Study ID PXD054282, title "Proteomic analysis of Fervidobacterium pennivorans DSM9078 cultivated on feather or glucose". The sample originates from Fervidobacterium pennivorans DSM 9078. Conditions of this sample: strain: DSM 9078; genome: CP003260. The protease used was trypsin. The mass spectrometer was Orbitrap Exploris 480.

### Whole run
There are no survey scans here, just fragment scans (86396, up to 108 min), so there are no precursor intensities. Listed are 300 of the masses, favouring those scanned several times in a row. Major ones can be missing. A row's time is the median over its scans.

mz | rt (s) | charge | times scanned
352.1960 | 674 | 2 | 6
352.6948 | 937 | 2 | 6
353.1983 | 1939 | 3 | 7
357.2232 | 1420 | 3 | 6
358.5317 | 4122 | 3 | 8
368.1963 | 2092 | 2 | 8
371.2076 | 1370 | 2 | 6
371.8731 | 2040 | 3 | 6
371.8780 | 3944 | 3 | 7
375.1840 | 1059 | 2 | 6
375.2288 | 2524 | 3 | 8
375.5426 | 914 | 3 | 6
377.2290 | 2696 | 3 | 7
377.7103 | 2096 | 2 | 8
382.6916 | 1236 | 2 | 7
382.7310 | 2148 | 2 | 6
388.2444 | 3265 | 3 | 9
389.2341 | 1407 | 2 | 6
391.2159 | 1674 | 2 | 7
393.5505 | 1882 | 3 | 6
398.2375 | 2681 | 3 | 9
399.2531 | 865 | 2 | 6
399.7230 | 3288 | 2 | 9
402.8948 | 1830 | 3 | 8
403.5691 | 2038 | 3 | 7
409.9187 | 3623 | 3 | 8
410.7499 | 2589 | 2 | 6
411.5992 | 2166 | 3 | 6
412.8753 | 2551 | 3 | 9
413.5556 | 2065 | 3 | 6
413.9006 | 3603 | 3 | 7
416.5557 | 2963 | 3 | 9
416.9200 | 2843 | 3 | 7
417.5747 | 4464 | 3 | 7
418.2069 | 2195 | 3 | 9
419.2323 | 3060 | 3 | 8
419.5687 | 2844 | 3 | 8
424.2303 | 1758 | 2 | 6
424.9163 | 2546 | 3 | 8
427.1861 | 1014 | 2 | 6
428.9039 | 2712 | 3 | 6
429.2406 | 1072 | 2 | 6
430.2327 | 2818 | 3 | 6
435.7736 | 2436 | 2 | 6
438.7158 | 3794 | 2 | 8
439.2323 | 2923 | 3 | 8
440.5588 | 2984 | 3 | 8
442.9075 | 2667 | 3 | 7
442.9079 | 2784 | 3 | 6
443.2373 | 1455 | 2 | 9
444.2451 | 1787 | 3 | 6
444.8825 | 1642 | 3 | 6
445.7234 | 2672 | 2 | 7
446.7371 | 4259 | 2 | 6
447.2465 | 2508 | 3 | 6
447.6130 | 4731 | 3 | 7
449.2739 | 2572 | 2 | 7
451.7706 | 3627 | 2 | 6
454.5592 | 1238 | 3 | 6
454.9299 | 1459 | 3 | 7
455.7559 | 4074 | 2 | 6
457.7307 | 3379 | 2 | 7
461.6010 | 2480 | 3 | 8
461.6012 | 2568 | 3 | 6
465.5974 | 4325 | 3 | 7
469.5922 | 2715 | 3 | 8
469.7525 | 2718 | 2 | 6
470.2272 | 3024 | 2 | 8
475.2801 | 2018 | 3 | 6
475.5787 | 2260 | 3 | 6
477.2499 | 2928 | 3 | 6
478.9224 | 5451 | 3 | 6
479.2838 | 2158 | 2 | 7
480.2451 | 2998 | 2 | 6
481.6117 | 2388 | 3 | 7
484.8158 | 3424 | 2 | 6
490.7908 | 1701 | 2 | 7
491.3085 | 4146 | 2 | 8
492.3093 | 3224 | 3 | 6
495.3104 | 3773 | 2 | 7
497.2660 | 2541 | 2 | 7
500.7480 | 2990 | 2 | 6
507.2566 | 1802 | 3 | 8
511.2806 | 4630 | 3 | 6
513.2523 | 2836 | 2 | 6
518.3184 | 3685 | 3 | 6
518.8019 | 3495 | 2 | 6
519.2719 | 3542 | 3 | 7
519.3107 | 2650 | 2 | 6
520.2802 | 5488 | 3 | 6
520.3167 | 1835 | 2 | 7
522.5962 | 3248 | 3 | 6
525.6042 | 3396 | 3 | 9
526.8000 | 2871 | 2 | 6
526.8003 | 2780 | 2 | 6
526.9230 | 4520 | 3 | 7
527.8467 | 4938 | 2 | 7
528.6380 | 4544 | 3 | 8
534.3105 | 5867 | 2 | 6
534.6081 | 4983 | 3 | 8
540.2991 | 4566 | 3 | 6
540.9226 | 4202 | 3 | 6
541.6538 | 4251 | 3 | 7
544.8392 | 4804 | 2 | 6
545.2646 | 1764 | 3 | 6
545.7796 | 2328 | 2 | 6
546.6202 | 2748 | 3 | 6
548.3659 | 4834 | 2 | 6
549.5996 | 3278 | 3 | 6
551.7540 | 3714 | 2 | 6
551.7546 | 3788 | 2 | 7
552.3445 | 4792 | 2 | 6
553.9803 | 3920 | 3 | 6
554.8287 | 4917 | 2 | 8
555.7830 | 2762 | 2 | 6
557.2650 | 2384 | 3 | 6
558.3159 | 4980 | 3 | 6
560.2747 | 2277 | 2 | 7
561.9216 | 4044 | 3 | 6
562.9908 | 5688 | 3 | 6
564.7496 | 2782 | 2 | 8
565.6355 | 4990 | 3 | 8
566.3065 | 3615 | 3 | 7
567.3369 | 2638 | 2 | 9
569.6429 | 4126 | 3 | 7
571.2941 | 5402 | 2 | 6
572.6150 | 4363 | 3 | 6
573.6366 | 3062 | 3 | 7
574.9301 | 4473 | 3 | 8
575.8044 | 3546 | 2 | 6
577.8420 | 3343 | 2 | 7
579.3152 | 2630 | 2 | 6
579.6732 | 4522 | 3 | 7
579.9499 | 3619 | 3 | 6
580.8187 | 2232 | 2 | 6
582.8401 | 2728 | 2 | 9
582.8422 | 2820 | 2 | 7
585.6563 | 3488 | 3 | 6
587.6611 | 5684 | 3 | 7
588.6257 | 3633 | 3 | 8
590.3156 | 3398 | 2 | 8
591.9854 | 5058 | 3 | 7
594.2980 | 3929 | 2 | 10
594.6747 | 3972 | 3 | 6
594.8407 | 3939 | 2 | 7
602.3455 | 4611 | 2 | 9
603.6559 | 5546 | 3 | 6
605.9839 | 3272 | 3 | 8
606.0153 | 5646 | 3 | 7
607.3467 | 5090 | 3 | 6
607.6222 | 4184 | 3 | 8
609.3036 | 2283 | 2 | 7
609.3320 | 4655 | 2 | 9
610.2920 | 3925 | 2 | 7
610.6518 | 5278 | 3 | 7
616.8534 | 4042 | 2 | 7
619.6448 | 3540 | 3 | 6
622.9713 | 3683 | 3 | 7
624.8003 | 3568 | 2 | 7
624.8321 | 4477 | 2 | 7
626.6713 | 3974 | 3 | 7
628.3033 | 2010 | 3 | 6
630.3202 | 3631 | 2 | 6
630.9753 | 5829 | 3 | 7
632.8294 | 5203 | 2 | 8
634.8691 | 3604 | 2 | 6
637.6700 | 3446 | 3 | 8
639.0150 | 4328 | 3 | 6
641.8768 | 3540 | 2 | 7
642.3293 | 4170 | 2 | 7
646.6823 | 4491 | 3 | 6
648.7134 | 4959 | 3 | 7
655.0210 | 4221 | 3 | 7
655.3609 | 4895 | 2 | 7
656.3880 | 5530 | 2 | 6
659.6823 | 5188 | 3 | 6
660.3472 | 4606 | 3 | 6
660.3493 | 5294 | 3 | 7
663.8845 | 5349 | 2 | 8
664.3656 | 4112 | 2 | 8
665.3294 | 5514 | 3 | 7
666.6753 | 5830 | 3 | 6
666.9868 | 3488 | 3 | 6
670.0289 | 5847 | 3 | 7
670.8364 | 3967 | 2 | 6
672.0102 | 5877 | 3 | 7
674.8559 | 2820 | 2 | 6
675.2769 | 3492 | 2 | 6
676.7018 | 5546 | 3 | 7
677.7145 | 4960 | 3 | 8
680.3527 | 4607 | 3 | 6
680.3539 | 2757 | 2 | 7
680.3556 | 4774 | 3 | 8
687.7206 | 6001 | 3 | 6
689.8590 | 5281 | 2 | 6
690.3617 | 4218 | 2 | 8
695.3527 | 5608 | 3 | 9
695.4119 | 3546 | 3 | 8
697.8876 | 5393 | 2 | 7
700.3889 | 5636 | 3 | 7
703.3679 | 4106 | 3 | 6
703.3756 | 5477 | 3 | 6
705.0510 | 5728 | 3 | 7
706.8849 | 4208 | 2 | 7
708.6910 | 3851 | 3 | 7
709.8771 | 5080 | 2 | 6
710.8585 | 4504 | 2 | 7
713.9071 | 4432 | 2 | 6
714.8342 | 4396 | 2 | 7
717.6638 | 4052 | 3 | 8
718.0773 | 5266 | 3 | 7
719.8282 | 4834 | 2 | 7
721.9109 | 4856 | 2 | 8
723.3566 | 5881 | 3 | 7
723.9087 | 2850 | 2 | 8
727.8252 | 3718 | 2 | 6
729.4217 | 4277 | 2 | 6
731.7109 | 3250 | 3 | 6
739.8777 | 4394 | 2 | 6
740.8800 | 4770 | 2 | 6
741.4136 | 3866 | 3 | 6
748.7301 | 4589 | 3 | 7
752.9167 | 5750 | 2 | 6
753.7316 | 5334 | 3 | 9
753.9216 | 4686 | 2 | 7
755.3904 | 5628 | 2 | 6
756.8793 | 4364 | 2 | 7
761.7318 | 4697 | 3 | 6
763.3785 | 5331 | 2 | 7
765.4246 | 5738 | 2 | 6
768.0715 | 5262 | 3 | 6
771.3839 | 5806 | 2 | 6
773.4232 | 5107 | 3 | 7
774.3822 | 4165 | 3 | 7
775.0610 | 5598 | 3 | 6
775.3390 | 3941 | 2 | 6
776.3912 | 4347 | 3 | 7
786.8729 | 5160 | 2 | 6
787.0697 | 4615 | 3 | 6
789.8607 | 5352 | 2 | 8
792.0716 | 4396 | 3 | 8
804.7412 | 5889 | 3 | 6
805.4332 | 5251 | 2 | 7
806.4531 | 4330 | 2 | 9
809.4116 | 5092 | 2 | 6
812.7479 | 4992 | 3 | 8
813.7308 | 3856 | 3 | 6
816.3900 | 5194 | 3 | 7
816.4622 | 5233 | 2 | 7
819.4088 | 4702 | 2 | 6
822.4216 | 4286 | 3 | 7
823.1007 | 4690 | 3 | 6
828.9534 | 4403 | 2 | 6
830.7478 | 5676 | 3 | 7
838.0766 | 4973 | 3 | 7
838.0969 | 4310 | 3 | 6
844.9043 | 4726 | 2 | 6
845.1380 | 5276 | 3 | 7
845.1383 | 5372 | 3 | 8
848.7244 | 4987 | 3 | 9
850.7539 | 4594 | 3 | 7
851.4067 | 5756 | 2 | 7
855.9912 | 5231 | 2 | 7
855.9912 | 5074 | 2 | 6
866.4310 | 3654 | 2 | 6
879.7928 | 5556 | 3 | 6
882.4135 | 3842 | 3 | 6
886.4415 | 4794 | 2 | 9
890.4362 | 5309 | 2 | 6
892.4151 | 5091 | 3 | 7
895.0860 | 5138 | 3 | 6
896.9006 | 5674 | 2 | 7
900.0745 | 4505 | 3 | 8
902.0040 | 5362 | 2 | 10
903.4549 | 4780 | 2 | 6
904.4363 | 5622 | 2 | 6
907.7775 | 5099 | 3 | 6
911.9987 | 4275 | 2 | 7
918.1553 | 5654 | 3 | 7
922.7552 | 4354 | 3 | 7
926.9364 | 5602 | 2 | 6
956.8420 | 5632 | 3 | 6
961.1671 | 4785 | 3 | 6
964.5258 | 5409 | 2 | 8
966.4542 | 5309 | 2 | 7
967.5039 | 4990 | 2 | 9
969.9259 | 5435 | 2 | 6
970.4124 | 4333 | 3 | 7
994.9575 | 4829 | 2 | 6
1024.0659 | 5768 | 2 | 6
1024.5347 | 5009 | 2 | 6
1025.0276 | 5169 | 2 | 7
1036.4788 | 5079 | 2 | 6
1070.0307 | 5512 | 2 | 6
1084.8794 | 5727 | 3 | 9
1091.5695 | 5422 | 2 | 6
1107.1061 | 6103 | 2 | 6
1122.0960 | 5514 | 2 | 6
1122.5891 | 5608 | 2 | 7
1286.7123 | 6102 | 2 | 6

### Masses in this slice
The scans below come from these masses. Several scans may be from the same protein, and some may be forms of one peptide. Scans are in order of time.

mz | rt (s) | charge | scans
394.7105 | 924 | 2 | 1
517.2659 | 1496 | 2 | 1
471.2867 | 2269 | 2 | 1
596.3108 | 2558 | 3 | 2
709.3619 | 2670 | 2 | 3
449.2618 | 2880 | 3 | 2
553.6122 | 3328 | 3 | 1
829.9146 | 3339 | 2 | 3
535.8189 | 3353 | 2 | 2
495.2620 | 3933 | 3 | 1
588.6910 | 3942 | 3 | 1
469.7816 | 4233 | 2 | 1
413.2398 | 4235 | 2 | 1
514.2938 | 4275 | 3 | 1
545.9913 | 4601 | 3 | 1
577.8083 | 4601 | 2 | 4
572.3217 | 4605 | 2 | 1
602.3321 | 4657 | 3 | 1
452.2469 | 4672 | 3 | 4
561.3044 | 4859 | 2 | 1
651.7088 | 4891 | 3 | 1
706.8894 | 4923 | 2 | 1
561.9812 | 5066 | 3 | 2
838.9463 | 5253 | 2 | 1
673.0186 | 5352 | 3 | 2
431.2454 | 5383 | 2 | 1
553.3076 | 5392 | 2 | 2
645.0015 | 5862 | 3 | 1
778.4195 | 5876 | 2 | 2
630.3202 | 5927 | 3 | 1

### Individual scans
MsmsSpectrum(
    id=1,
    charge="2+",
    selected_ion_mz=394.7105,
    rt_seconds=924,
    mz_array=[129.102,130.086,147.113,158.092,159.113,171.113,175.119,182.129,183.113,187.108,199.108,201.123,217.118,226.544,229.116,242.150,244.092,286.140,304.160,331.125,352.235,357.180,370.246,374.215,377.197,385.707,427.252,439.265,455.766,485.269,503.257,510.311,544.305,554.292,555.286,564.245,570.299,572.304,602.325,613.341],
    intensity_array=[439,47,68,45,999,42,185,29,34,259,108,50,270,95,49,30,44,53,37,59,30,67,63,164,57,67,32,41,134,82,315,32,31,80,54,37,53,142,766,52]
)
Fragment ions: 217.12 is y2 | 370.25 is b3 | 485.27 is b4 | 572.30 is b5 | 199.11 is y2-H2O | 286.14 is y3-H2O | 352.24 is b3-H2O | 554.29 is b5-H2O | 555.29 is b5-NH3 | 544.31 is a5 | 385.71 is precursor-H2O++
Best candidate: KLQDSPT
Probability: 90%
Protein: Ferritin (Ferpe_0764, H9UBI8)

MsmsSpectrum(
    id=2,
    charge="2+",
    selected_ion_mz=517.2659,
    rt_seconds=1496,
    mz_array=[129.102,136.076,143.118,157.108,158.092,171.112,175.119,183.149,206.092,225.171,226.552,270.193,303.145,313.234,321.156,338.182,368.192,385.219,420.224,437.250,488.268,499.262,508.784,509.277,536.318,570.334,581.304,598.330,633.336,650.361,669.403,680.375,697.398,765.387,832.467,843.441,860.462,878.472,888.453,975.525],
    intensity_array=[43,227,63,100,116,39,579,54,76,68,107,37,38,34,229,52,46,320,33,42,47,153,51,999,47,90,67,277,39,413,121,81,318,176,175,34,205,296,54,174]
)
Fragment ions: -
Best candidate: unidentified
Some peaks fit a peptide that may have been co-isolated: RLDNVVYR (2+), giving 175.12 is y1 | 270.19 is b2 | 338.18 is y2 | 385.22 is b3 | 437.25 is y3 | 499.26 is b4 | 536.32 is y4 | 598.33 is b5 | 650.36 is y5 | 697.40 is b6 | 765.39 is y6 | 860.46 is b7 | 878.47 is y7

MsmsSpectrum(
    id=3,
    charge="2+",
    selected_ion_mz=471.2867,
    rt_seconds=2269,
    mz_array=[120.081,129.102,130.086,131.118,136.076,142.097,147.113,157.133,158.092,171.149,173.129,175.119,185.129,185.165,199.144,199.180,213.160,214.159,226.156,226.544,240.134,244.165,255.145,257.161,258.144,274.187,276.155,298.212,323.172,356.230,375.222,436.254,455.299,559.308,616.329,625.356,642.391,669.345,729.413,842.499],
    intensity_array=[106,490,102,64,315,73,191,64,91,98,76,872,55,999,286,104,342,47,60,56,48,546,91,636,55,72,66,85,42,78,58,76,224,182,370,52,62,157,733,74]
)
Fragment ions: 147.11 is y1 | 276.16 is y2 | 375.22 is y3 | 559.31 is y5 | 616.33 is y6 | 729.41 is y7 | 842.50 is y8 | 213.16 is b2 | 129.10 is y1-H2O | 130.09 is y1-NH3 | 258.14 is y2-H2O | 185.17 is a2
Best candidate: VILGPSVEK
Probability: 99%
Protein: PLP-dependent enzyme possibly involved in cell wall biogenesis (Ferpe_0596, H9UB33)

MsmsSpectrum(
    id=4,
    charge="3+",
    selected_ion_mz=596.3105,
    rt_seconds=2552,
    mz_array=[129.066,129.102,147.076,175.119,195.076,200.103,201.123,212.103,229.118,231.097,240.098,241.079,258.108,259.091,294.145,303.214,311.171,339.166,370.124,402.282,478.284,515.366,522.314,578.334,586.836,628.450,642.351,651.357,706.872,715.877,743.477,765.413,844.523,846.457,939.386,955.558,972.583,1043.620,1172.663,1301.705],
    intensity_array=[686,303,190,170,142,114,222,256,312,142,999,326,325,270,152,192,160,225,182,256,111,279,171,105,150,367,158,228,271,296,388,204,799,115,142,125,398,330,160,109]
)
Fragment ions: 303.21 is y2 | 402.28 is y3 | 515.37 is y4 | 628.45 is y5 | 743.48 is y6 | 844.52 is y7 | 972.58 is y8 | 1043.62 is y9 | 522.31 is y9++ | 1172.66 is y10 | 586.84 is y10++ | 1301.71 is y11 | 651.36 is y11++ | 715.88 is y12++ | 765.41 is y13++ | 258.11 is b2 | 129.10 is y1-H2O | 955.56 is y8-NH3 | 478.28 is y8-NH3++ | 642.35 is y11-H2O++ | 706.87 is y12-H2O++ | 240.10 is b2-H2O | 241.08 is b2-NH3 | 339.17 is b3-H2O | 200.10 is int AQ | 201.12 is int VE-CO | 229.12 is int VE | 231.10 is int EE-CO | 259.09 is int EE
Best candidate: EQVEEEAQTDLIVRK
Probability: 99%
Protein: Ferritin (Ferpe_0764, H9UBI8)

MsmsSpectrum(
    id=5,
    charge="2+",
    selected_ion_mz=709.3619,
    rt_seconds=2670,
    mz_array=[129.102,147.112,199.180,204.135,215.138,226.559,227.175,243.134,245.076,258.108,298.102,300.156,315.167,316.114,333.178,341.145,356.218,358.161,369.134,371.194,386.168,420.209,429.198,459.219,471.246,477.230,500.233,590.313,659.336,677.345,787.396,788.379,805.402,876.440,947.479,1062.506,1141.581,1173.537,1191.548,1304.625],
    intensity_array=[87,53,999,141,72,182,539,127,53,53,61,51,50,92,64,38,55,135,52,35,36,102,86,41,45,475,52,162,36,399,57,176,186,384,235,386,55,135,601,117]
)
Fragment ions: 147.11 is y1 | 204.14 is y2 | 333.18 is y3 | 420.21 is y4 | 477.23 is y5 | 590.31 is y6 | 677.35 is y7 | 805.40 is y8 | 876.44 is y9 | 947.48 is y10 | 1062.51 is y11 | 1191.55 is y12 | 1304.63 is y13 | 227.18 is b2 | 356.22 is b3 | 471.25 is b4 | 129.10 is y1-H2O | 315.17 is y3-H2O | 459.22 is y5-H2O | 659.34 is y7-H2O | 787.40 is y8-H2O | 788.38 is y8-NH3 | 1173.54 is y12-H2O | 199.18 is a2 | 215.14 is int LE-CO | 243.13 is int LE | 245.08 is int ED | 258.11 is int DAA | 298.10 is int EDA-H2O | 316.11 is int EDA | 358.16 is int LED | 386.17 is int DAAQ | 429.20 is int LEDA
Best candidate: ILEDAAQSIGSEGK
Probability: 99%
Protein: PLP-dependent enzyme possibly involved in cell wall biogenesis (Ferpe_0596, H9UB33)

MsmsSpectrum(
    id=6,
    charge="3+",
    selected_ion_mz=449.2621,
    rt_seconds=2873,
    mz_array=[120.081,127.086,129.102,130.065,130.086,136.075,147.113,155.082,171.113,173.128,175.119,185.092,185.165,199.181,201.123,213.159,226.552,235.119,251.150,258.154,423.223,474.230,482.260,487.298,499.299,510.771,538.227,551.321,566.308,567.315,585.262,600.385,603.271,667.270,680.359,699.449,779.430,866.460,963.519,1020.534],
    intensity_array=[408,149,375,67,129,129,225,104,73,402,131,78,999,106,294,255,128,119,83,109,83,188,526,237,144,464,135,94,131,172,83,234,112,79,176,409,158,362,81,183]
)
Relative to scan 3, the neutral mass is about 404.21 Da heavier. The peaks in common include that scan's b2 and y1. Moved by the same mass: scan 3's y2 to 680.36 (y5 here), y3 to 779.43 (y6 here), y5 to 963.52 (y8 here), y6 to 1020.53 (y9 here).
Fragment ions: 147.11 is y1 | 423.22 is y3 | 551.32 is y4 | 680.36 is y5 | 779.43 is y6 | 866.46 is y7 | 963.52 is y8 | 482.26 is y8++ | 1020.53 is y9 | 510.77 is y9++ | 567.32 is y10++ | 213.16 is b2 | 129.10 is y1-H2O | 130.09 is y1-NH3 | 185.17 is a2 | 127.09 is int GP-CO | 155.08 is int GP | 171.11 is int LG | 185.09 is int PS | 120.08 is immonium F
Best candidate: VILGPSVEKFEK
Probability: 99%
Protein: PLP-dependent enzyme possibly involved in cell wall biogenesis (Ferpe_0596, H9UB33)

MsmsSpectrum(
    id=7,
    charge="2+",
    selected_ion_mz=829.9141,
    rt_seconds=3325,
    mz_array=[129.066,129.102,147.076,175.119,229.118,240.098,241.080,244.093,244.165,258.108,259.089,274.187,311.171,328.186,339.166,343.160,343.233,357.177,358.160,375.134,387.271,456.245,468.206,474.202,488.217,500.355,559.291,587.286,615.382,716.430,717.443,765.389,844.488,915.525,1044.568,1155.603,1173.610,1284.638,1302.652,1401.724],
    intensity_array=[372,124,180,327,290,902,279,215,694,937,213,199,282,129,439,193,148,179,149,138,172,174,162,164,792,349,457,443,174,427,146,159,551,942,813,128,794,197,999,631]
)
Compared with scan 4, the neutral mass is about 128.10 Da lighter. Recurring here: scan 4's b2. Moved by the same mass: that scan's y2 to 175.12 (y1 here), y3 to 274.19 (y2 here), y4 to 387.27 (y3 here), y5 to 500.36 (y4 here), y6 to 615.38 (y5 here).
Fragment ions: 175.12 is y1 | 274.19 is y2 | 387.27 is y3 | 500.36 is y4 | 615.38 is y5 | 716.43 is y6 | 844.49 is y7 | 915.53 is y8 | 1044.57 is y9 | 1173.61 is y10 | 1302.65 is y11 | 1401.72 is y12 | 765.39 is y13++ | 258.11 is b2 | 357.18 is b3 | 1155.60 is y10-H2O | 1284.64 is y11-H2O | 240.10 is b2-H2O | 241.08 is b2-NH3 | 339.17 is b3-H2O | 468.21 is b4-H2O | 229.12 is int VE | 358.16 is int VEE
Best candidate: EQVEEEAQTDLIVR
Probability: 99%
Protein: Ferritin (Ferpe_0764, H9UBI8)

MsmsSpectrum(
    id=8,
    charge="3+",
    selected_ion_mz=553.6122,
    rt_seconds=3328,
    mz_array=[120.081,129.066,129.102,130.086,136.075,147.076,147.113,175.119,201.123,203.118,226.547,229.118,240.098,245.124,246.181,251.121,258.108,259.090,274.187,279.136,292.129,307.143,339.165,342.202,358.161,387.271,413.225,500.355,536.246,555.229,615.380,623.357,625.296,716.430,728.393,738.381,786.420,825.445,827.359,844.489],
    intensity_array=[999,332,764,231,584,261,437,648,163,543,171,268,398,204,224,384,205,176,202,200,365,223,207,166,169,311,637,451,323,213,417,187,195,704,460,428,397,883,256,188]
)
Same neutral mass as scan 7, in a different charge state and at about the same time. Shared peaks include scan 7's b2, y1, y2, y3, y4, y5, y6 and y7.
Fragment ions: 175.12 is y1 | 274.19 is y2 | 387.27 is y3 | 500.36 is y4 | 615.38 is y5 | 716.43 is y6 | 844.49 is y7 | 258.11 is b2 | 240.10 is b2-H2O | 339.17 is b3-H2O | 342.20 is int DLI | 358.16 is int VEE
Best candidate: EQVEEEAQTDLIVR
Probability: 99%
Protein: Ferritin (Ferpe_0764, H9UBI8)

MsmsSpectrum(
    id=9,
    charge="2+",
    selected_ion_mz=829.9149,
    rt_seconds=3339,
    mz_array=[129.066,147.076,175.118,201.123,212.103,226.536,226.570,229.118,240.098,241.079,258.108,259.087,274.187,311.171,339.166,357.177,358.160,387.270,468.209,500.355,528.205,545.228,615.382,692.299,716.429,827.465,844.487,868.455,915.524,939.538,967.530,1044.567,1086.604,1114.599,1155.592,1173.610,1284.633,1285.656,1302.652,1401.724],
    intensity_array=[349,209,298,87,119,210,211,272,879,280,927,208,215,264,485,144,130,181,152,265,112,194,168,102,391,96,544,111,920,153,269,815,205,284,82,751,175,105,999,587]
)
The same neutral mass as scan 8, at another charge and at about the same time. Recurring here: that scan's b2, y1, y2, y3, y4, y5, y6 and y7.
Fragment ions: 175.12 is y1 | 274.19 is y2 | 387.27 is y3 | 500.36 is y4 | 615.38 is y5 | 716.43 is y6 | 844.49 is y7 | 915.52 is y8 | 1044.57 is y9 | 1173.61 is y10 | 1302.65 is y11 | 1401.72 is y12 | 258.11 is b2 | 357.18 is b3 | 827.47 is y7-NH3 | 1155.59 is y10-H2O | 1284.63 is y11-H2O | 240.10 is b2-H2O | 241.08 is b2-NH3 | 339.17 is b3-H2O | 468.21 is b4-H2O | 201.12 is int VE-CO | 229.12 is int VE | 358.16 is int VEE
Best candidate: EQVEEEAQTDLIVR
Probability: 99%
Protein: Ferritin (Ferpe_0764, H9UBI8)

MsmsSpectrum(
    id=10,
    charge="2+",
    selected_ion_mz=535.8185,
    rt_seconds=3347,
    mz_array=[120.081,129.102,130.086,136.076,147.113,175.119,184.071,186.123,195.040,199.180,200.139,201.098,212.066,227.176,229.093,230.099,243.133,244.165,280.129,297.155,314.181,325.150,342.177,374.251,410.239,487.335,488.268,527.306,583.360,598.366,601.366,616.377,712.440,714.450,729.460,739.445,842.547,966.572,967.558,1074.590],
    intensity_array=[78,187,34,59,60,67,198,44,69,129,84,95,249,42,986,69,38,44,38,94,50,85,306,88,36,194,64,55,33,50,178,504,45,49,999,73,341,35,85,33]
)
Fragment ions: 147.11 is y1 | 374.25 is y3 | 487.34 is y4 | 616.38 is y5 | 729.46 is y6 | 842.55 is y7 | 229.09 is b2 | 342.18 is b3 | 129.10 is y1-H2O | 130.09 is y1-NH3 | 598.37 is y5-H2O | 712.44 is y6-NH3 | 212.07 is b2-NH3 | 325.15 is b3-NH3 | 201.10 is a2 | 314.18 is a3 | 527.31 is precursor-NH3++ | 199.18 is int IL-CO | 227.18 is int IL | 243.13 is int LE
Best candidate: NNILEIARK
Probability: 99%
Protein: Ferritin (Ferpe_0764, H9UBI8)

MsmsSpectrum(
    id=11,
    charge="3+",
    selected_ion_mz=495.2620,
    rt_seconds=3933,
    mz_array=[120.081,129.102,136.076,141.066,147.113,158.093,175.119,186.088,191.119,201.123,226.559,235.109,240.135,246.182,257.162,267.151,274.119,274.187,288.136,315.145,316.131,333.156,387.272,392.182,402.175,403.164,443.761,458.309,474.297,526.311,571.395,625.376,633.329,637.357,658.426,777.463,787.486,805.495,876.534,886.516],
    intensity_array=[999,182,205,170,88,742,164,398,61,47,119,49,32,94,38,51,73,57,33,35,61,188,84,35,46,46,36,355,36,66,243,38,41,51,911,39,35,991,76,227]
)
Fragment ions: 147.11 is y1 | 246.18 is y2 | 474.30 is y4 | 637.36 is y5 | 129.10 is y1-H2O | 392.18 is int YLD | 120.08 is immonium F | 136.08 is immonium Y
Best candidate: FEKELAEYLDVK
Probability: 90%
Protein: PLP-dependent enzyme possibly involved in cell wall biogenesis (Ferpe_0596, H9UB33)
Probable second peptide in the scan: NAFSIAIVR (2+), giving 175.12 is y1 | 186.09 is b2 | 274.19 is y2 | 333.16 is b3 | 387.27 is y3 | 458.31 is y4 | 571.40 is y5 | 658.43 is y6 | 805.50 is y7 | 876.53 is y8

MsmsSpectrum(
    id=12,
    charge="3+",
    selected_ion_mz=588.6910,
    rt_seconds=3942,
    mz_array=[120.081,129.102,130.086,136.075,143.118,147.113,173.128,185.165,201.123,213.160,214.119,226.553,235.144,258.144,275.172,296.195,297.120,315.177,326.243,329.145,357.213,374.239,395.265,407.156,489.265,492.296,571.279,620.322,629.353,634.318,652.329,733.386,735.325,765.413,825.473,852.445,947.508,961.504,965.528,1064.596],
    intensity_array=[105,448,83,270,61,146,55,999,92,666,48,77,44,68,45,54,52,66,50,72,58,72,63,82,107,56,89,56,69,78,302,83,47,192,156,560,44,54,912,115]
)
Fragment ions: 147.11 is y1 | 173.13 is y3++ | 213.16 is b2 | 326.24 is b3 | 129.10 is y1-H2O | 130.09 is y1-NH3 | 185.17 is a2 | 357.21 is int KDL
Best candidate: LVIAGHVDEKDLKVVK at M+1
Probability: 30%
Lower-ranked matches: KEEIKVVIPVHLFGR (prob. 30%); other (prob. 40%)
Different peptides fit this precursor.
Probable second peptide in the scan: IVLSIYDQVK (2+), giving 374.24 is y3 | 489.27 is y4 | 652.33 is y5 | 765.41 is y6 | 852.45 is y7 | 965.53 is y8 | 1064.60 is y9

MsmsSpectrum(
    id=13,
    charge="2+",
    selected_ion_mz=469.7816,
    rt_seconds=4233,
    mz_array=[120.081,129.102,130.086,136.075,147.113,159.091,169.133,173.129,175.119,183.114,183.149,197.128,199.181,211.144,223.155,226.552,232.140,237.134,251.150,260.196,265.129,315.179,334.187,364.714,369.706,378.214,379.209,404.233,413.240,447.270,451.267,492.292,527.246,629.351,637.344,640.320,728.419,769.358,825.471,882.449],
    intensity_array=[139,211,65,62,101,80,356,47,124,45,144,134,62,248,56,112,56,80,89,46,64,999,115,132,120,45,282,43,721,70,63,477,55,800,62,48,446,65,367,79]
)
Fragment ions: 175.12 is y1 | 232.14 is y2 | 379.21 is y3 | 492.29 is y4 | 629.35 is y5 | 315.18 is y5++ | 728.42 is y6 | 364.71 is y6++ | 825.47 is y7 | 413.24 is y7++ | 211.14 is b2 | 447.27 is b4 | 183.15 is a2 | 169.13 is int PV-CO | 197.13 is int PV | 223.16 is int HL-CO | 237.13 is int VH | 251.15 is int HL | 334.19 is int PVH | 120.08 is immonium F
Best candidate: IPVHLFGR
Probability: 99%
Protein: PLP-dependent enzyme possibly involved in cell wall biogenesis (Ferpe_0596, H9UB33)

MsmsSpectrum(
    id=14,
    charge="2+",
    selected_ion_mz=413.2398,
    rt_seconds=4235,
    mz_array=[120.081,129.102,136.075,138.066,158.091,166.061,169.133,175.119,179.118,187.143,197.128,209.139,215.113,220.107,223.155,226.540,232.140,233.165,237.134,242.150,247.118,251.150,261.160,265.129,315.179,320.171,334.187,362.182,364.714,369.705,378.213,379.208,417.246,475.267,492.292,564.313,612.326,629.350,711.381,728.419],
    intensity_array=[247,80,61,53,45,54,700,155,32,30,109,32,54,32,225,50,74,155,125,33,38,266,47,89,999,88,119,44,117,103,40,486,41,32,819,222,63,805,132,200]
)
Compared with scan 13, the neutral mass is about 113.08 Da lighter. Shared peaks include scan 13's y1, y2, y3, y4, y5, y5++, y6 and y6++. Moved by the same mass: scan 13's b4 to 334.19 (b3 here).
Fragment ions: 175.12 is y1 | 232.14 is y2 | 379.21 is y3 | 492.29 is y4 | 629.35 is y5 | 315.18 is y5++ | 728.42 is y6 | 364.71 is y6++ | 197.13 is b2 | 334.19 is b3 | 158.09 is y1-NH3 | 215.11 is y2-NH3 | 362.18 is y3-NH3 | 475.27 is y4-NH3 | 612.33 is y5-NH3 | 179.12 is b2-H2O | 169.13 is a2 | 209.14 is int VH-CO | 223.16 is int HL-CO | 233.17 is int LF-CO | 237.13 is int VH | 251.15 is int HL | 261.16 is int LF | 120.08 is immonium F
Best candidate: PVHLFGR
Probability: 99%
Protein: PLP-dependent enzyme possibly involved in cell wall biogenesis (Ferpe_0596, H9UB33)

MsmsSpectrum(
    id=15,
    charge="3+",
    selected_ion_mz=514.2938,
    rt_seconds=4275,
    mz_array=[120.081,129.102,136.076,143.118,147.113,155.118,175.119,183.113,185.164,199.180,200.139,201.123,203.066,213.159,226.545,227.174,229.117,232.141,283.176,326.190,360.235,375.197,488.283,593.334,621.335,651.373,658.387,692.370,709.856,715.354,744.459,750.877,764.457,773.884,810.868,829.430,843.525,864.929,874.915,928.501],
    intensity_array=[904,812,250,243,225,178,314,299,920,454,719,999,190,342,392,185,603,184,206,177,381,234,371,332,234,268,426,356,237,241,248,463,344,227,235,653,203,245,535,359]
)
Fragment ions: 147.11 is y1 | 744.46 is y6 | 843.53 is y7 | 129.10 is y1-H2O | 200.14 is a2
Best candidate: NIDLNQVEQVLKK
Probability: 75%
Lower-ranked matches: other (prob. 25%)
Protein: PLP-dependent enzyme possibly involved in cell wall biogenesis (Ferpe_0596, H9UB33), if the peptide is right

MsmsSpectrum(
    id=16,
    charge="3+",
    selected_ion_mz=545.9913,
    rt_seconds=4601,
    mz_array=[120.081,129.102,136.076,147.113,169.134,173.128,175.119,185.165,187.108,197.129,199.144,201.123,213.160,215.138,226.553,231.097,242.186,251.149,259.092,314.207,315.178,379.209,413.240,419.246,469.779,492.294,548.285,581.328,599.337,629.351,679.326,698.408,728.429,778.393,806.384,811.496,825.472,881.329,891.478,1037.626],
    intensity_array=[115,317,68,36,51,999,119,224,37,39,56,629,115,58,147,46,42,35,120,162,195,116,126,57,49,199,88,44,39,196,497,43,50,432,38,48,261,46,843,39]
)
Relative to scan 13, this peptide measures about 697.40 Da heavier. Recurring here: that scan's y1, y3, y4, y5, y5++, y6, y7 and y7++.
Fragment ions: 175.12 is y1 | 379.21 is y3 | 492.29 is y4 | 629.35 is y5 | 315.18 is y5++ | 728.43 is y6 | 825.47 is y7 | 413.24 is y7++ | 469.78 is y8++ | 1037.63 is y9 | 259.09 is b2 | 599.34 is b5 | 698.41 is b6 | 811.50 is b7 | 581.33 is b5-H2O | 231.10 is a2 | 120.08 is immonium F
Best candidate: EEIKVVIPVHLFGR
Probability: 99%
Protein: PLP-dependent enzyme possibly involved in cell wall biogenesis (Ferpe_0596, H9UB33)
Probable second peptide in the scan: TVLVMEMIR (2+), giving 201.12 is b2 | 314.21 is b3 | 419.25 is y3 | 548.29 is y4 | 679.33 is y5 | 778.39 is y6 | 891.48 is y7

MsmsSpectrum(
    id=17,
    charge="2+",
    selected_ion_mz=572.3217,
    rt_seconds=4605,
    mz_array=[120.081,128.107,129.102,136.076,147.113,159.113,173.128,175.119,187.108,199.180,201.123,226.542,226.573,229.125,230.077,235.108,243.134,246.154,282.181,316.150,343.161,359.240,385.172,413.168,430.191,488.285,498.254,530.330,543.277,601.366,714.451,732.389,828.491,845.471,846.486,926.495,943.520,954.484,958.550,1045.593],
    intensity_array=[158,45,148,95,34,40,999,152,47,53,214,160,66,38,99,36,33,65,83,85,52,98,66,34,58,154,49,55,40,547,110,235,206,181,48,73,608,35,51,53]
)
Fragment ions: 175.12 is y1 | 246.15 is y2 | 359.24 is y3 | 488.29 is y4 | 601.37 is y5 | 714.45 is y6 | 828.49 is y7 | 943.52 is y8 | 201.12 is b2 | 316.15 is b3 | 430.19 is b4 | 543.28 is b5 | 926.50 is y8-NH3 | 413.17 is b4-NH3 | 173.13 is a2 | 230.08 is int N(deam)N | 243.13 is int LE | 343.16 is int IN(deam)N
Best candidate: SIN(deam)NILEIAR
Probability: 99%
Protein: Ferritin (Ferpe_0764, H9UBI8)

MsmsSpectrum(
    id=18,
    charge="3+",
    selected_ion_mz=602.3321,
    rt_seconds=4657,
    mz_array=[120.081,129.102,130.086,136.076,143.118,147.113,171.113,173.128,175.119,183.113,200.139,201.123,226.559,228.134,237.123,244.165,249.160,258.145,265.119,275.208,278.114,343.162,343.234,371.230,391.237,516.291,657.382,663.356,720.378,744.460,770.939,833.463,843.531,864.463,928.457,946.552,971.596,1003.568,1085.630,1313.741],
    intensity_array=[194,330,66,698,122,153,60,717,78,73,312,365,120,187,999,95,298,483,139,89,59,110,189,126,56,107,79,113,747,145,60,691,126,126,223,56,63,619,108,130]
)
Fragment ions: 147.11 is y1 | 275.21 is y2 | 744.46 is y6 | 843.53 is y7 | 971.60 is y8 | 1085.63 is y9 | 1313.74 is y11 | 770.94 is y13++ | 265.12 is b2 | 129.10 is y1-H2O | 130.09 is y1-NH3 | 237.12 is a2 | 343.16 is int NID | 136.08 is immonium Y
Best candidate: TYNIDLNQVEQVLKK
Probability: 99%
Protein: PLP-dependent enzyme possibly involved in cell wall biogenesis (Ferpe_0596, H9UB33)

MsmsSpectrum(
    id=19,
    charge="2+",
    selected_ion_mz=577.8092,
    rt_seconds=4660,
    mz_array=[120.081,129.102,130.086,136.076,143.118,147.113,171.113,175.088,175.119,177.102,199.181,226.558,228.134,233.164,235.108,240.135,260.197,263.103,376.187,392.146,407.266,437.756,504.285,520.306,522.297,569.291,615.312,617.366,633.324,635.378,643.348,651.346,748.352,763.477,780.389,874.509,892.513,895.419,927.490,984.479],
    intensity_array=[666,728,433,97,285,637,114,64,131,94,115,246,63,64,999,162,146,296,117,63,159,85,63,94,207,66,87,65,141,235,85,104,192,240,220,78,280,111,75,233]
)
Fragment ions: 147.11 is y1 | 260.20 is y2 | 407.27 is y3 | 522.30 is y4 | 635.38 is y5 | 763.48 is y6 | 892.51 is y7 | 263.10 is b2 | 392.15 is b3 | 633.32 is b5 | 748.35 is b6 | 895.42 is b7 | 129.10 is y1-H2O | 130.09 is y1-NH3 | 504.29 is y4-H2O | 617.37 is y5-H2O | 874.51 is y7-H2O | 437.76 is y7-H2O++ | 615.31 is b5-H2O | 235.11 is a2 | 569.29 is precursor-NH3++ | 376.19 is int LDF | 120.08 is immonium F
Best candidate: DFEKLDFLK
Probability: 99%
Protein: PLP-dependent enzyme possibly involved in cell wall biogenesis (Ferpe_0596, H9UB33)

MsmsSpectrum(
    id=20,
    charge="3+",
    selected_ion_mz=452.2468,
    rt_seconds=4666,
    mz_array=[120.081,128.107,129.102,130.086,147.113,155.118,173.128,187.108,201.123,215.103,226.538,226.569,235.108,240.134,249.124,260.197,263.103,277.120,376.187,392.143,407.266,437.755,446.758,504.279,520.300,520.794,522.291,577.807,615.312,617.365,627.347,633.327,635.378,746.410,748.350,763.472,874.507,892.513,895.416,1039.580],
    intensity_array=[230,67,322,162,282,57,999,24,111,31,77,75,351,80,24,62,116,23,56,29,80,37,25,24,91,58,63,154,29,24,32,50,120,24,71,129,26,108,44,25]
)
Relative to scan 19, this peptide measures about 200.11 Da heavier. Shared peaks include that scan's y1, y2, y3, y4, y5, y6 and y7.
Fragment ions: 147.11 is y1 | 260.20 is y2 | 407.27 is y3 | 522.29 is y4 | 635.38 is y5 | 763.47 is y6 | 892.51 is y7 | 446.76 is y7++ | 1039.58 is y8 | 520.30 is y8++ | 577.81 is y9++ | 627.35 is y10++ | 201.12 is b2 | 129.10 is y1-H2O | 130.09 is y1-NH3 | 504.28 is y4-H2O | 617.37 is y5-H2O | 874.51 is y7-H2O | 437.76 is y7-H2O++ | 173.13 is a2 | 187.11 is int VD-CO | 215.10 is int VD | 235.11 is int DF-CO | 249.12 is int FE-CO | 263.10 is int DF | 277.12 is int FE | 376.19 is int LDF | 392.14 is int DFE | 120.08 is immonium F
Best candidate: TVDFEKLDFLK
Probability: 99%
Protein: PLP-dependent enzyme possibly involved in cell wall biogenesis (Ferpe_0596, H9UB33)

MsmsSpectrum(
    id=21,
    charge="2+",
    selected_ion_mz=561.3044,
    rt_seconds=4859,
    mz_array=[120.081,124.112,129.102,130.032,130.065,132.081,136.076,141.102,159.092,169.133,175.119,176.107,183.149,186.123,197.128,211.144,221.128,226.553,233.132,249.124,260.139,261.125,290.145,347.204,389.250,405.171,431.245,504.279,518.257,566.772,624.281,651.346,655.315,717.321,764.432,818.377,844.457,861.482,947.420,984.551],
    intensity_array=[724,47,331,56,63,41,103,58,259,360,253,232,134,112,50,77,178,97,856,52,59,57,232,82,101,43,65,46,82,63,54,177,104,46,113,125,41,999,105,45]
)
Fragment ions: 175.12 is y1 | 389.25 is y3 | 504.28 is y4 | 651.35 is y5 | 764.43 is y6 | 861.48 is y7 | 431.25 is y7++ | 261.13 is b2 | 844.46 is y7-NH3 | 197.13 is b2-CH4SO | 233.13 is a2 | 183.15 is int IP-CO | 211.14 is int IP | 120.08 is immonium F
Best candidate: M(ox)IPLFDLTR
Probability: 99%
Protein: PLP-dependent enzyme possibly involved in cell wall biogenesis (Ferpe_0596, H9UB33)

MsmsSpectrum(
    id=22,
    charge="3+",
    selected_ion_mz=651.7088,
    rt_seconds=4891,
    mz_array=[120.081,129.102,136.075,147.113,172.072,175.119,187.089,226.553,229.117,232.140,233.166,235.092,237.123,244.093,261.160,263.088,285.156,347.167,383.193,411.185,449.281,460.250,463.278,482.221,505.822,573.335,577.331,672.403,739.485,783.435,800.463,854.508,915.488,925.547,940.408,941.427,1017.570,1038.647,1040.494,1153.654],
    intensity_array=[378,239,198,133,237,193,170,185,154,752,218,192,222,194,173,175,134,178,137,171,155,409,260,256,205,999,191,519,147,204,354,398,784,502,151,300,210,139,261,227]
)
Fragment ions: 175.12 is y1 | 232.14 is y2 | 347.17 is y3 | 460.25 is y4 | 573.34 is y5 | 672.40 is y6 | 800.46 is y7 | 915.49 is y8 | 739.49 is b6 | 854.51 is b7 | 925.55 is b8 | 463.28 is b8++ | 1153.65 is b10 | 577.33 is b10++ | 783.44 is y7-NH3 | 229.12 is int EV | 244.09 is int DQ
Best candidate: IRKEVLDAIDQVILDGR
Probability: 99%
Protein: PLP-dependent enzyme possibly involved in cell wall biogenesis (Ferpe_0596, H9UB33)

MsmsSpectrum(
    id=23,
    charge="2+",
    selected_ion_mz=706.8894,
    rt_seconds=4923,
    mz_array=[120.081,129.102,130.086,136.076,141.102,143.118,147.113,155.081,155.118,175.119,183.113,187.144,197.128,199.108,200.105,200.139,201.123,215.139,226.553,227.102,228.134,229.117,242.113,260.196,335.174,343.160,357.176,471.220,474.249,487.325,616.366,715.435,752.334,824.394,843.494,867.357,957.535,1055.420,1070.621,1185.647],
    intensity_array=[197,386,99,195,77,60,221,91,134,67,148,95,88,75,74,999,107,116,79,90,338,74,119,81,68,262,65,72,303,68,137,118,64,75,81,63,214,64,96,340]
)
Fragment ions: 147.11 is y1 | 260.20 is y2 | 487.33 is y4 | 616.37 is y5 | 715.44 is y6 | 843.49 is y7 | 957.54 is y8 | 1070.62 is y9 | 1185.65 is y10 | 228.13 is b2 | 343.16 is b3 | 129.10 is y1-H2O | 130.09 is y1-NH3 | 200.14 is a2 | 201.12 is int ID-CO | 229.12 is int ID | 357.18 is int QVE | 471.22 is int DLNQ
Best candidate: NIDLNQVEQVLK
Probability: 99%
Protein: PLP-dependent enzyme possibly involved in cell wall biogenesis (Ferpe_0596, H9UB33)

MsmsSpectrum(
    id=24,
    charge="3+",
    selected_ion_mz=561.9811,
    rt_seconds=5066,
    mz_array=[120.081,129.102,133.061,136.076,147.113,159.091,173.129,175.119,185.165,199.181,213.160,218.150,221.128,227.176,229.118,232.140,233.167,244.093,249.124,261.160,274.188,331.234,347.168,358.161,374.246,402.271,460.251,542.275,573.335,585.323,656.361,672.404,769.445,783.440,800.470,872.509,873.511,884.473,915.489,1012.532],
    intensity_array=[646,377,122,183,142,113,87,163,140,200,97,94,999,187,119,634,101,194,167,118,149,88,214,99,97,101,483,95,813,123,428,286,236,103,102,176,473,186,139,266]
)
Against scan 22, the neutral mass is about 269.18 Da lighter. The peaks in common include that scan's y1, y2, y3, y4, y5, y6, y7 and y8. Shifted by that mass: that scan's b7 to 585.32 (b5 here), b8 to 656.36 (b6 here), b10 to 884.47 (b8 here).
Fragment ions: 175.12 is y1 | 232.14 is y2 | 347.17 is y3 | 460.25 is y4 | 573.34 is y5 | 672.40 is y6 | 800.47 is y7 | 915.49 is y8 | 585.32 is b5 | 656.36 is b6 | 769.45 is b7 | 884.47 is b8 | 1012.53 is b9 | 783.44 is y7-NH3 | 185.17 is int VL-CO | 199.18 is int IL-CO | 213.16 is int VL | 227.18 is int IL | 229.12 is int EV | 244.09 is int DQ
Best candidate: KEVLDAIDQVILDGR
Probability: 99%
Protein: PLP-dependent enzyme possibly involved in cell wall biogenesis (Ferpe_0596, H9UB33)

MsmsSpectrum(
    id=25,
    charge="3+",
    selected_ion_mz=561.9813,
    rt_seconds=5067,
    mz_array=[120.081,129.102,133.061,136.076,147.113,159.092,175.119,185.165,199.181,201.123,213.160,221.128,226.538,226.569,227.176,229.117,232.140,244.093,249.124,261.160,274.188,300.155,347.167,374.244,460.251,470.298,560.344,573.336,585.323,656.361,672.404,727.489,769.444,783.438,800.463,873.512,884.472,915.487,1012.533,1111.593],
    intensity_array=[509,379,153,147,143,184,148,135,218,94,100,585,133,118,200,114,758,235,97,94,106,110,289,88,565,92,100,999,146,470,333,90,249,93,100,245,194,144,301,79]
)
The same precursor as scan 24 and at about the same time. The peaks in common include scan 24's y1, y2, y3, y4, y5, y6, y7 and y8.
Fragment ions: 175.12 is y1 | 232.14 is y2 | 347.17 is y3 | 460.25 is y4 | 573.34 is y5 | 672.40 is y6 | 800.46 is y7 | 915.49 is y8 | 470.30 is b4 | 585.32 is b5 | 656.36 is b6 | 769.44 is b7 | 884.47 is b8 | 1012.53 is b9 | 1111.59 is b10 | 783.44 is y7-NH3 | 185.17 is int VL-CO | 199.18 is int IL-CO | 201.12 is int EV-CO | 213.16 is int VL | 227.18 is int IL | 229.12 is int EV | 244.09 is int DQ | 300.16 is int LDA
Best candidate: KEVLDAIDQVILDGR
Probability: 99%
Protein: PLP-dependent enzyme possibly involved in cell wall biogenesis (Ferpe_0596, H9UB33)

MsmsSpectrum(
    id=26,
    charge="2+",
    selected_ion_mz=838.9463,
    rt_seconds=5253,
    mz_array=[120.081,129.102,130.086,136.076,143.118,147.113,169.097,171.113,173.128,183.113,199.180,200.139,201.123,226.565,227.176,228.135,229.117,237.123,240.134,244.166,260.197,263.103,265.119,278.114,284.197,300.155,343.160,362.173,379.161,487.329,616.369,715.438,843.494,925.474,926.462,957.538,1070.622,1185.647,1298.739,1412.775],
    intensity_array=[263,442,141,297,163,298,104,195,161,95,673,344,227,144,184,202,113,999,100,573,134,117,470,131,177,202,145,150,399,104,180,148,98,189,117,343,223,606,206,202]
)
Against scan 18, this peptide measures about 128.10 Da lighter. Recurring here: scan 18's b2 and y1. Shifted by that mass: scan 18's y6 to 616.37 (y5 here), y7 to 715.44 (y6 here), y8 to 843.49 (y7 here), y9 to 957.54 (y8 here), y11 to 1185.65 (y10 here).
Fragment ions: 147.11 is y1 | 260.20 is y2 | 487.33 is y4 | 616.37 is y5 | 715.44 is y6 | 843.49 is y7 | 957.54 is y8 | 1070.62 is y9 | 1185.65 is y10 | 1298.74 is y11 | 1412.78 is y12 | 265.12 is b2 | 379.16 is b3 | 129.10 is y1-H2O | 130.09 is y1-NH3 | 237.12 is a2 | 200.14 is int NI-CO | 201.12 is int ID-CO | 228.14 is int NI | 229.12 is int ID | 278.11 is int YN | 343.16 is int NID | 136.08 is immonium Y
Best candidate: TYNIDLNQVEQVLK
Probability: 99%
Protein: PLP-dependent enzyme possibly involved in cell wall biogenesis (Ferpe_0596, H9UB33)

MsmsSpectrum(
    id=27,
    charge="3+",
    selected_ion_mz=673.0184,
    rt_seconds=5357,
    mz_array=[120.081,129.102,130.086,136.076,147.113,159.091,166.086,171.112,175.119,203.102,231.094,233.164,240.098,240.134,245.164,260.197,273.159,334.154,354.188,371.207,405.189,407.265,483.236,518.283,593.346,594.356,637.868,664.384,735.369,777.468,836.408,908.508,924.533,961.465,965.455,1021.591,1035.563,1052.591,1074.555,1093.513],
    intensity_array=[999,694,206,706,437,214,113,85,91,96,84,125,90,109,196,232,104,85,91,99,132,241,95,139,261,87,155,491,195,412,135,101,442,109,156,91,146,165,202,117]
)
Fragment ions: 147.11 is y1 | 260.20 is y2 | 407.27 is y3 | 593.35 is y4 | 664.38 is y5 | 777.47 is y6 | 924.53 is y7 | 1052.59 is y8 | 735.37 is b6 | 836.41 is b7 | 965.46 is b8 | 483.24 is b8++ | 1093.51 is b9 | 129.10 is y1-H2O | 130.09 is y1-NH3 | 1035.56 is y8-NH3 | 518.28 is y8-NH3++ | 240.13 is b2-H2O | 334.15 is int WF | 371.21 is int LAW | 405.19 is int AWF | 120.08 is immonium F | 136.08 is immonium Y | 159.09 is immonium W
Best candidate: KEKDYATEQFLAWFIK
Probability: 99%
Protein: Ferritin (Ferpe_0764, H9UBI8)

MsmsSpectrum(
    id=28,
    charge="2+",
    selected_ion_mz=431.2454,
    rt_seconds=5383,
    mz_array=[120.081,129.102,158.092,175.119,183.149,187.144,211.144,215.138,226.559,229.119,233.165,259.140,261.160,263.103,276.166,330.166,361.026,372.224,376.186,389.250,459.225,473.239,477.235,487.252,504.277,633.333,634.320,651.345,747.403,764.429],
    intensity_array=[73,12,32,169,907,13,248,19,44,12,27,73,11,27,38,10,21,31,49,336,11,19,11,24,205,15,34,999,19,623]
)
Compared with scan 21, the neutral mass is about 260.12 Da lighter. Shared peaks include scan 21's y1, y3, y4, y5 and y6.
Fragment ions: 175.12 is y1 | 276.17 is y2 | 389.25 is y3 | 504.28 is y4 | 651.35 is y5 | 764.43 is y6 | 211.14 is b2 | 473.24 is b4 | 158.09 is y1-NH3 | 259.14 is y2-NH3 | 372.22 is y3-NH3 | 487.25 is y4-NH3 | 633.33 is y5-H2O | 634.32 is y5-NH3 | 747.40 is y6-NH3 | 183.15 is a2 | 187.14 is int LT-CO | 215.14 is int LT | 229.12 is int DL | 233.17 is int LF-CO | 261.16 is int LF | 263.10 is int FD | 330.17 is int DLT | 376.19 is int LFD | 477.24 is int FDLT | 120.08 is immonium F
Best candidate: PLFDLTR
Probability: 99%
Protein: PLP-dependent enzyme possibly involved in cell wall biogenesis (Ferpe_0596, H9UB33)

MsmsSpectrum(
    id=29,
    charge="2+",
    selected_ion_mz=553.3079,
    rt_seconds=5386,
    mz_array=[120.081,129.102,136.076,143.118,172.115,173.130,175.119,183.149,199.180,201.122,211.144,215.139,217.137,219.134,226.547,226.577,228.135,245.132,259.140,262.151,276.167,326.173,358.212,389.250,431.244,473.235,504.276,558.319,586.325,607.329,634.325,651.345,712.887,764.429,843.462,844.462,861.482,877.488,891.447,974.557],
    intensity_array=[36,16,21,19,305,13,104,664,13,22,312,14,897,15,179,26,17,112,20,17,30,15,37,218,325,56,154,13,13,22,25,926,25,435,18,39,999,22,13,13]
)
Relative to scan 21, the neutral mass is about 15.99 Da lighter. The peaks in common include scan 21's y1, y3, y4, y5, y6, y7 and y7++. Moved by the same mass: that scan's b2 to 245.13.
Fragment ions: 175.12 is y1 | 276.17 is y2 | 389.25 is y3 | 504.28 is y4 | 651.35 is y5 | 326.17 is y5++ | 764.43 is y6 | 861.48 is y7 | 431.24 is y7++ | 974.56 is y8 | 245.13 is b2 | 259.14 is y2-NH3 | 634.33 is y5-NH3 | 844.46 is y7-NH3 | 217.14 is a2 | 183.15 is int IP-CO | 211.14 is int IP | 215.14 is int LT | 358.21 is int PLF | 473.24 is int PLFD | 586.33 is int PLFDL | 120.08 is immonium F
Best candidate: MIPLFDLTR
Probability: 99%
Protein: PLP-dependent enzyme possibly involved in cell wall biogenesis (Ferpe_0596, H9UB33)

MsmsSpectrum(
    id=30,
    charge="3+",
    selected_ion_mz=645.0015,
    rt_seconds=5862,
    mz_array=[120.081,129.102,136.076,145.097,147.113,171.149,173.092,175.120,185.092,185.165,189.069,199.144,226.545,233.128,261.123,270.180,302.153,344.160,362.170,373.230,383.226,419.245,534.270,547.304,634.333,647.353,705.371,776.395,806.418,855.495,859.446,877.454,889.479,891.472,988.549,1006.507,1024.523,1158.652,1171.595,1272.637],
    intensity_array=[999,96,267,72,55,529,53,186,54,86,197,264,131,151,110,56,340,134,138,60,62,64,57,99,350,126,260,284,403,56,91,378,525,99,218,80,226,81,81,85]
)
Fragment ions: 175.12 is y1 | 547.30 is y4 | 634.33 is y5 | 705.37 is y6 | 806.42 is y7 | 877.45 is y8 | 1024.52 is y9 | 1171.60 is y10 | 1272.64 is y11 | 199.14 is b2 | 859.45 is y8-H2O | 1006.51 is y9-H2O | 383.23 is b4-H2O | 171.15 is a2 | 145.10 is int AT-CO | 173.09 is int AT | 233.13 is int PY-CO | 261.12 is int PY | 344.16 is int TPY-H2O | 362.17 is int TPY | 120.08 is immonium F | 136.08 is immonium Y
Best candidate: VVTTPYTFFATASC(cam)IVR
Probability: 99%
Protein: PLP-dependent enzyme possibly involved in cell wall biogenesis (Ferpe_0596, H9UB33)
Probable second peptide in the scan: MGLVLELDLMR (2+), giving 189.07 is b2 | 302.15 is b3 | 419.25 is y3 | 534.27 is y4 | 647.35 is y5 | 776.40 is y6 | 889.48 is y7 | 988.55 is y8 | 1158.65 is y10

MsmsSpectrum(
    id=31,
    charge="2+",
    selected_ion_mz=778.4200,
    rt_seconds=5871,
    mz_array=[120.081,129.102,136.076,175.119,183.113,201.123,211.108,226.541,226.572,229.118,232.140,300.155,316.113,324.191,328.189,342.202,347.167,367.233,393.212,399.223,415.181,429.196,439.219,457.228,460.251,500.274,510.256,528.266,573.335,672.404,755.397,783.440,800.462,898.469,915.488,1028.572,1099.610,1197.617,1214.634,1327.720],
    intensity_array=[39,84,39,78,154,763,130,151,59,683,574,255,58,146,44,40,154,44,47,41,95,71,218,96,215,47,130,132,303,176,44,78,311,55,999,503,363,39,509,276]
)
Compared with scan 24, this peptide measures about 128.10 Da lighter. The peaks in common include scan 24's y1, y2, y3, y4, y5, y6, y7 and y8. Moved by the same mass: scan 24's b5 to 457.23 (b4 here), b6 to 528.27 (b5 here).
Fragment ions: 175.12 is y1 | 232.14 is y2 | 347.17 is y3 | 460.25 is y4 | 573.34 is y5 | 672.40 is y6 | 800.46 is y7 | 915.49 is y8 | 1028.57 is y9 | 1099.61 is y10 | 1214.63 is y11 | 1327.72 is y12 | 229.12 is b2 | 342.20 is b3 | 457.23 is b4 | 528.27 is b5 | 783.44 is y7-NH3 | 898.47 is y8-NH3 | 1197.62 is y11-NH3 | 211.11 is b2-H2O | 324.19 is b3-H2O | 439.22 is b4-H2O | 510.26 is b5-H2O | 201.12 is a2 | 500.27 is a5 | 300.16 is int LDA | 328.19 is int VLD | 399.22 is int VLDA | 415.18 is int DAID
Best candidate: EVLDAIDQVILDGR
Probability: 99%
Protein: PLP-dependent enzyme possibly involved in cell wall biogenesis (Ferpe_0596, H9UB33)

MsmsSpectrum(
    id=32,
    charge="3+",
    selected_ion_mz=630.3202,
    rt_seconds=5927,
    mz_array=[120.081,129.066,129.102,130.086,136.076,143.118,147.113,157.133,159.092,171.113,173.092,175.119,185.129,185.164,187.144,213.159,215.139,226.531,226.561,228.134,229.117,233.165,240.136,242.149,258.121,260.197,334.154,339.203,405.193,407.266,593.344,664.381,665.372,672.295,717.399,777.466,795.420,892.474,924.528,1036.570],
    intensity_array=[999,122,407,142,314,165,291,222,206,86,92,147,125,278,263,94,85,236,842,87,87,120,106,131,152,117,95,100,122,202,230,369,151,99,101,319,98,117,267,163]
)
Compared with scan 27, the neutral mass is about 128.09 Da lighter. Recurring here: that scan's y1, y2, y3, y4, y5, y6 and y7.
Fragment ions: 147.11 is y1 | 260.20 is y2 | 407.27 is y3 | 593.34 is y4 | 664.38 is y5 | 777.47 is y6 | 924.53 is y7 | 129.10 is y1-H2O | 130.09 is y1-NH3 | 240.14 is b2-H2O | 157.13 is int LA-CO | 173.09 is int AT | 185.13 is int LA | 258.12 is int AW | 334.15 is int WF | 405.19 is int AWF | 120.08 is immonium F | 136.08 is immonium Y | 159.09 is immonium W
Best candidate: EKDYATEQFLAWFIK
Probability: 99%
Protein: Ferritin (Ferpe_0764, H9UBI8)

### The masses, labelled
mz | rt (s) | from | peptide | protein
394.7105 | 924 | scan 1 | KLQDSPT | Ferritin (H9UBI8)
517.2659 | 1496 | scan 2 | unassigned | -
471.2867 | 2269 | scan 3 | VILGPSVEK | PLP-dependent enzyme possibly involved in cell wall biogenesis (H9UB33)
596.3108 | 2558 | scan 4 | EQVEEEAQTDLIVRK | Ferritin (H9UBI8)
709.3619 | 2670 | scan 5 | ILEDAAQSIGSEGK | PLP-dependent enzyme possibly involved in cell wall biogenesis (H9UB33)
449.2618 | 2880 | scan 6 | VILGPSVEKFEK | PLP-dependent enzyme possibly involved in cell wall biogenesis (H9UB33)
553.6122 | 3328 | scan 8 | EQVEEEAQTDLIVR | Ferritin (H9UBI8)
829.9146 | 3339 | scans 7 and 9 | EQVEEEAQTDLIVR | Ferritin (H9UBI8)
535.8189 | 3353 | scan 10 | NNILEIARK | Ferritin (H9UBI8)
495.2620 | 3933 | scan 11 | FEKELAEYLDVK | PLP-dependent enzyme possibly involved in cell wall biogenesis (H9UB33)
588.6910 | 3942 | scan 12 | LVIAGHVDEKDLKVVK at M+1 (only a guess) | -
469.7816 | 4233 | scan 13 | IPVHLFGR | PLP-dependent enzyme possibly involved in cell wall biogenesis (H9UB33)
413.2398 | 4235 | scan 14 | PVHLFGR | PLP-dependent enzyme possibly involved in cell wall biogenesis (H9UB33)
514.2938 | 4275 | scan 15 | NIDLNQVEQVLKK (uncertain) | PLP-dependent enzyme possibly involved in cell wall biogenesis (H9UB33), if the peptide is right
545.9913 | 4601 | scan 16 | EEIKVVIPVHLFGR | PLP-dependent enzyme possibly involved in cell wall biogenesis (H9UB33)
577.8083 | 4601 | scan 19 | DFEKLDFLK | PLP-dependent enzyme possibly involved in cell wall biogenesis (H9UB33)
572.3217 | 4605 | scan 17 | SIN(deam)NILEIAR | Ferritin (H9UBI8)
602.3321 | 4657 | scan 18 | TYNIDLNQVEQVLKK | PLP-dependent enzyme possibly involved in cell wall biogenesis (H9UB33)
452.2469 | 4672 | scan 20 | TVDFEKLDFLK | PLP-dependent enzyme possibly involved in cell wall biogenesis (H9UB33)
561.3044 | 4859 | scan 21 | M(ox)IPLFDLTR | PLP-dependent enzyme possibly involved in cell wall biogenesis (H9UB33)
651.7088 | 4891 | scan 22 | IRKEVLDAIDQVILDGR | PLP-dependent enzyme possibly involved in cell wall biogenesis (H9UB33)
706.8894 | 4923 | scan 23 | NIDLNQVEQVLK | PLP-dependent enzyme possibly involved in cell wall biogenesis (H9UB33)
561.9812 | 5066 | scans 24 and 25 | KEVLDAIDQVILDGR | PLP-dependent enzyme possibly involved in cell wall biogenesis (H9UB33)
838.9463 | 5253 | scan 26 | TYNIDLNQVEQVLK | PLP-dependent enzyme possibly involved in cell wall biogenesis (H9UB33)
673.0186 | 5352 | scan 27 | KEKDYATEQFLAWFIK | Ferritin (H9UBI8)
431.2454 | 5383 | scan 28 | PLFDLTR | PLP-dependent enzyme possibly involved in cell wall biogenesis (H9UB33)
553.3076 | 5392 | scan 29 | MIPLFDLTR | PLP-dependent enzyme possibly involved in cell wall biogenesis (H9UB33)
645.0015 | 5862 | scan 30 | VVTTPYTFFATASC(cam)IVR | PLP-dependent enzyme possibly involved in cell wall biogenesis (H9UB33)
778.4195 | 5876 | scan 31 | EVLDAIDQVILDGR | PLP-dependent enzyme possibly involved in cell wall biogenesis (H9UB33)
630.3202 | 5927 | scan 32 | EKDYATEQFLAWFIK | Ferritin (H9UBI8)

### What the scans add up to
- Scans 1, 4, 7, 8, 9, 10, 17, 27 and 32: 7 peptides of Ferritin (Ferpe_0764, H9UBI8). These scans cover residues 99-139 and 142-148 of its 161 residues.
- Scans 3, 5, 6, 11, 13, 14, 16, 18, 19, 20, 21, 22, 23, 24, 25, 26, 28, 29, 30 and 31: 18 peptides of PLP-dependent enzyme possibly involved in cell wall biogenesis (Ferpe_0596, H9UB33). These scans cover residues 1-9, 14-51, 78-94, 108-147 and 154-167 of its 376 residues. Scan 15 may belong here too.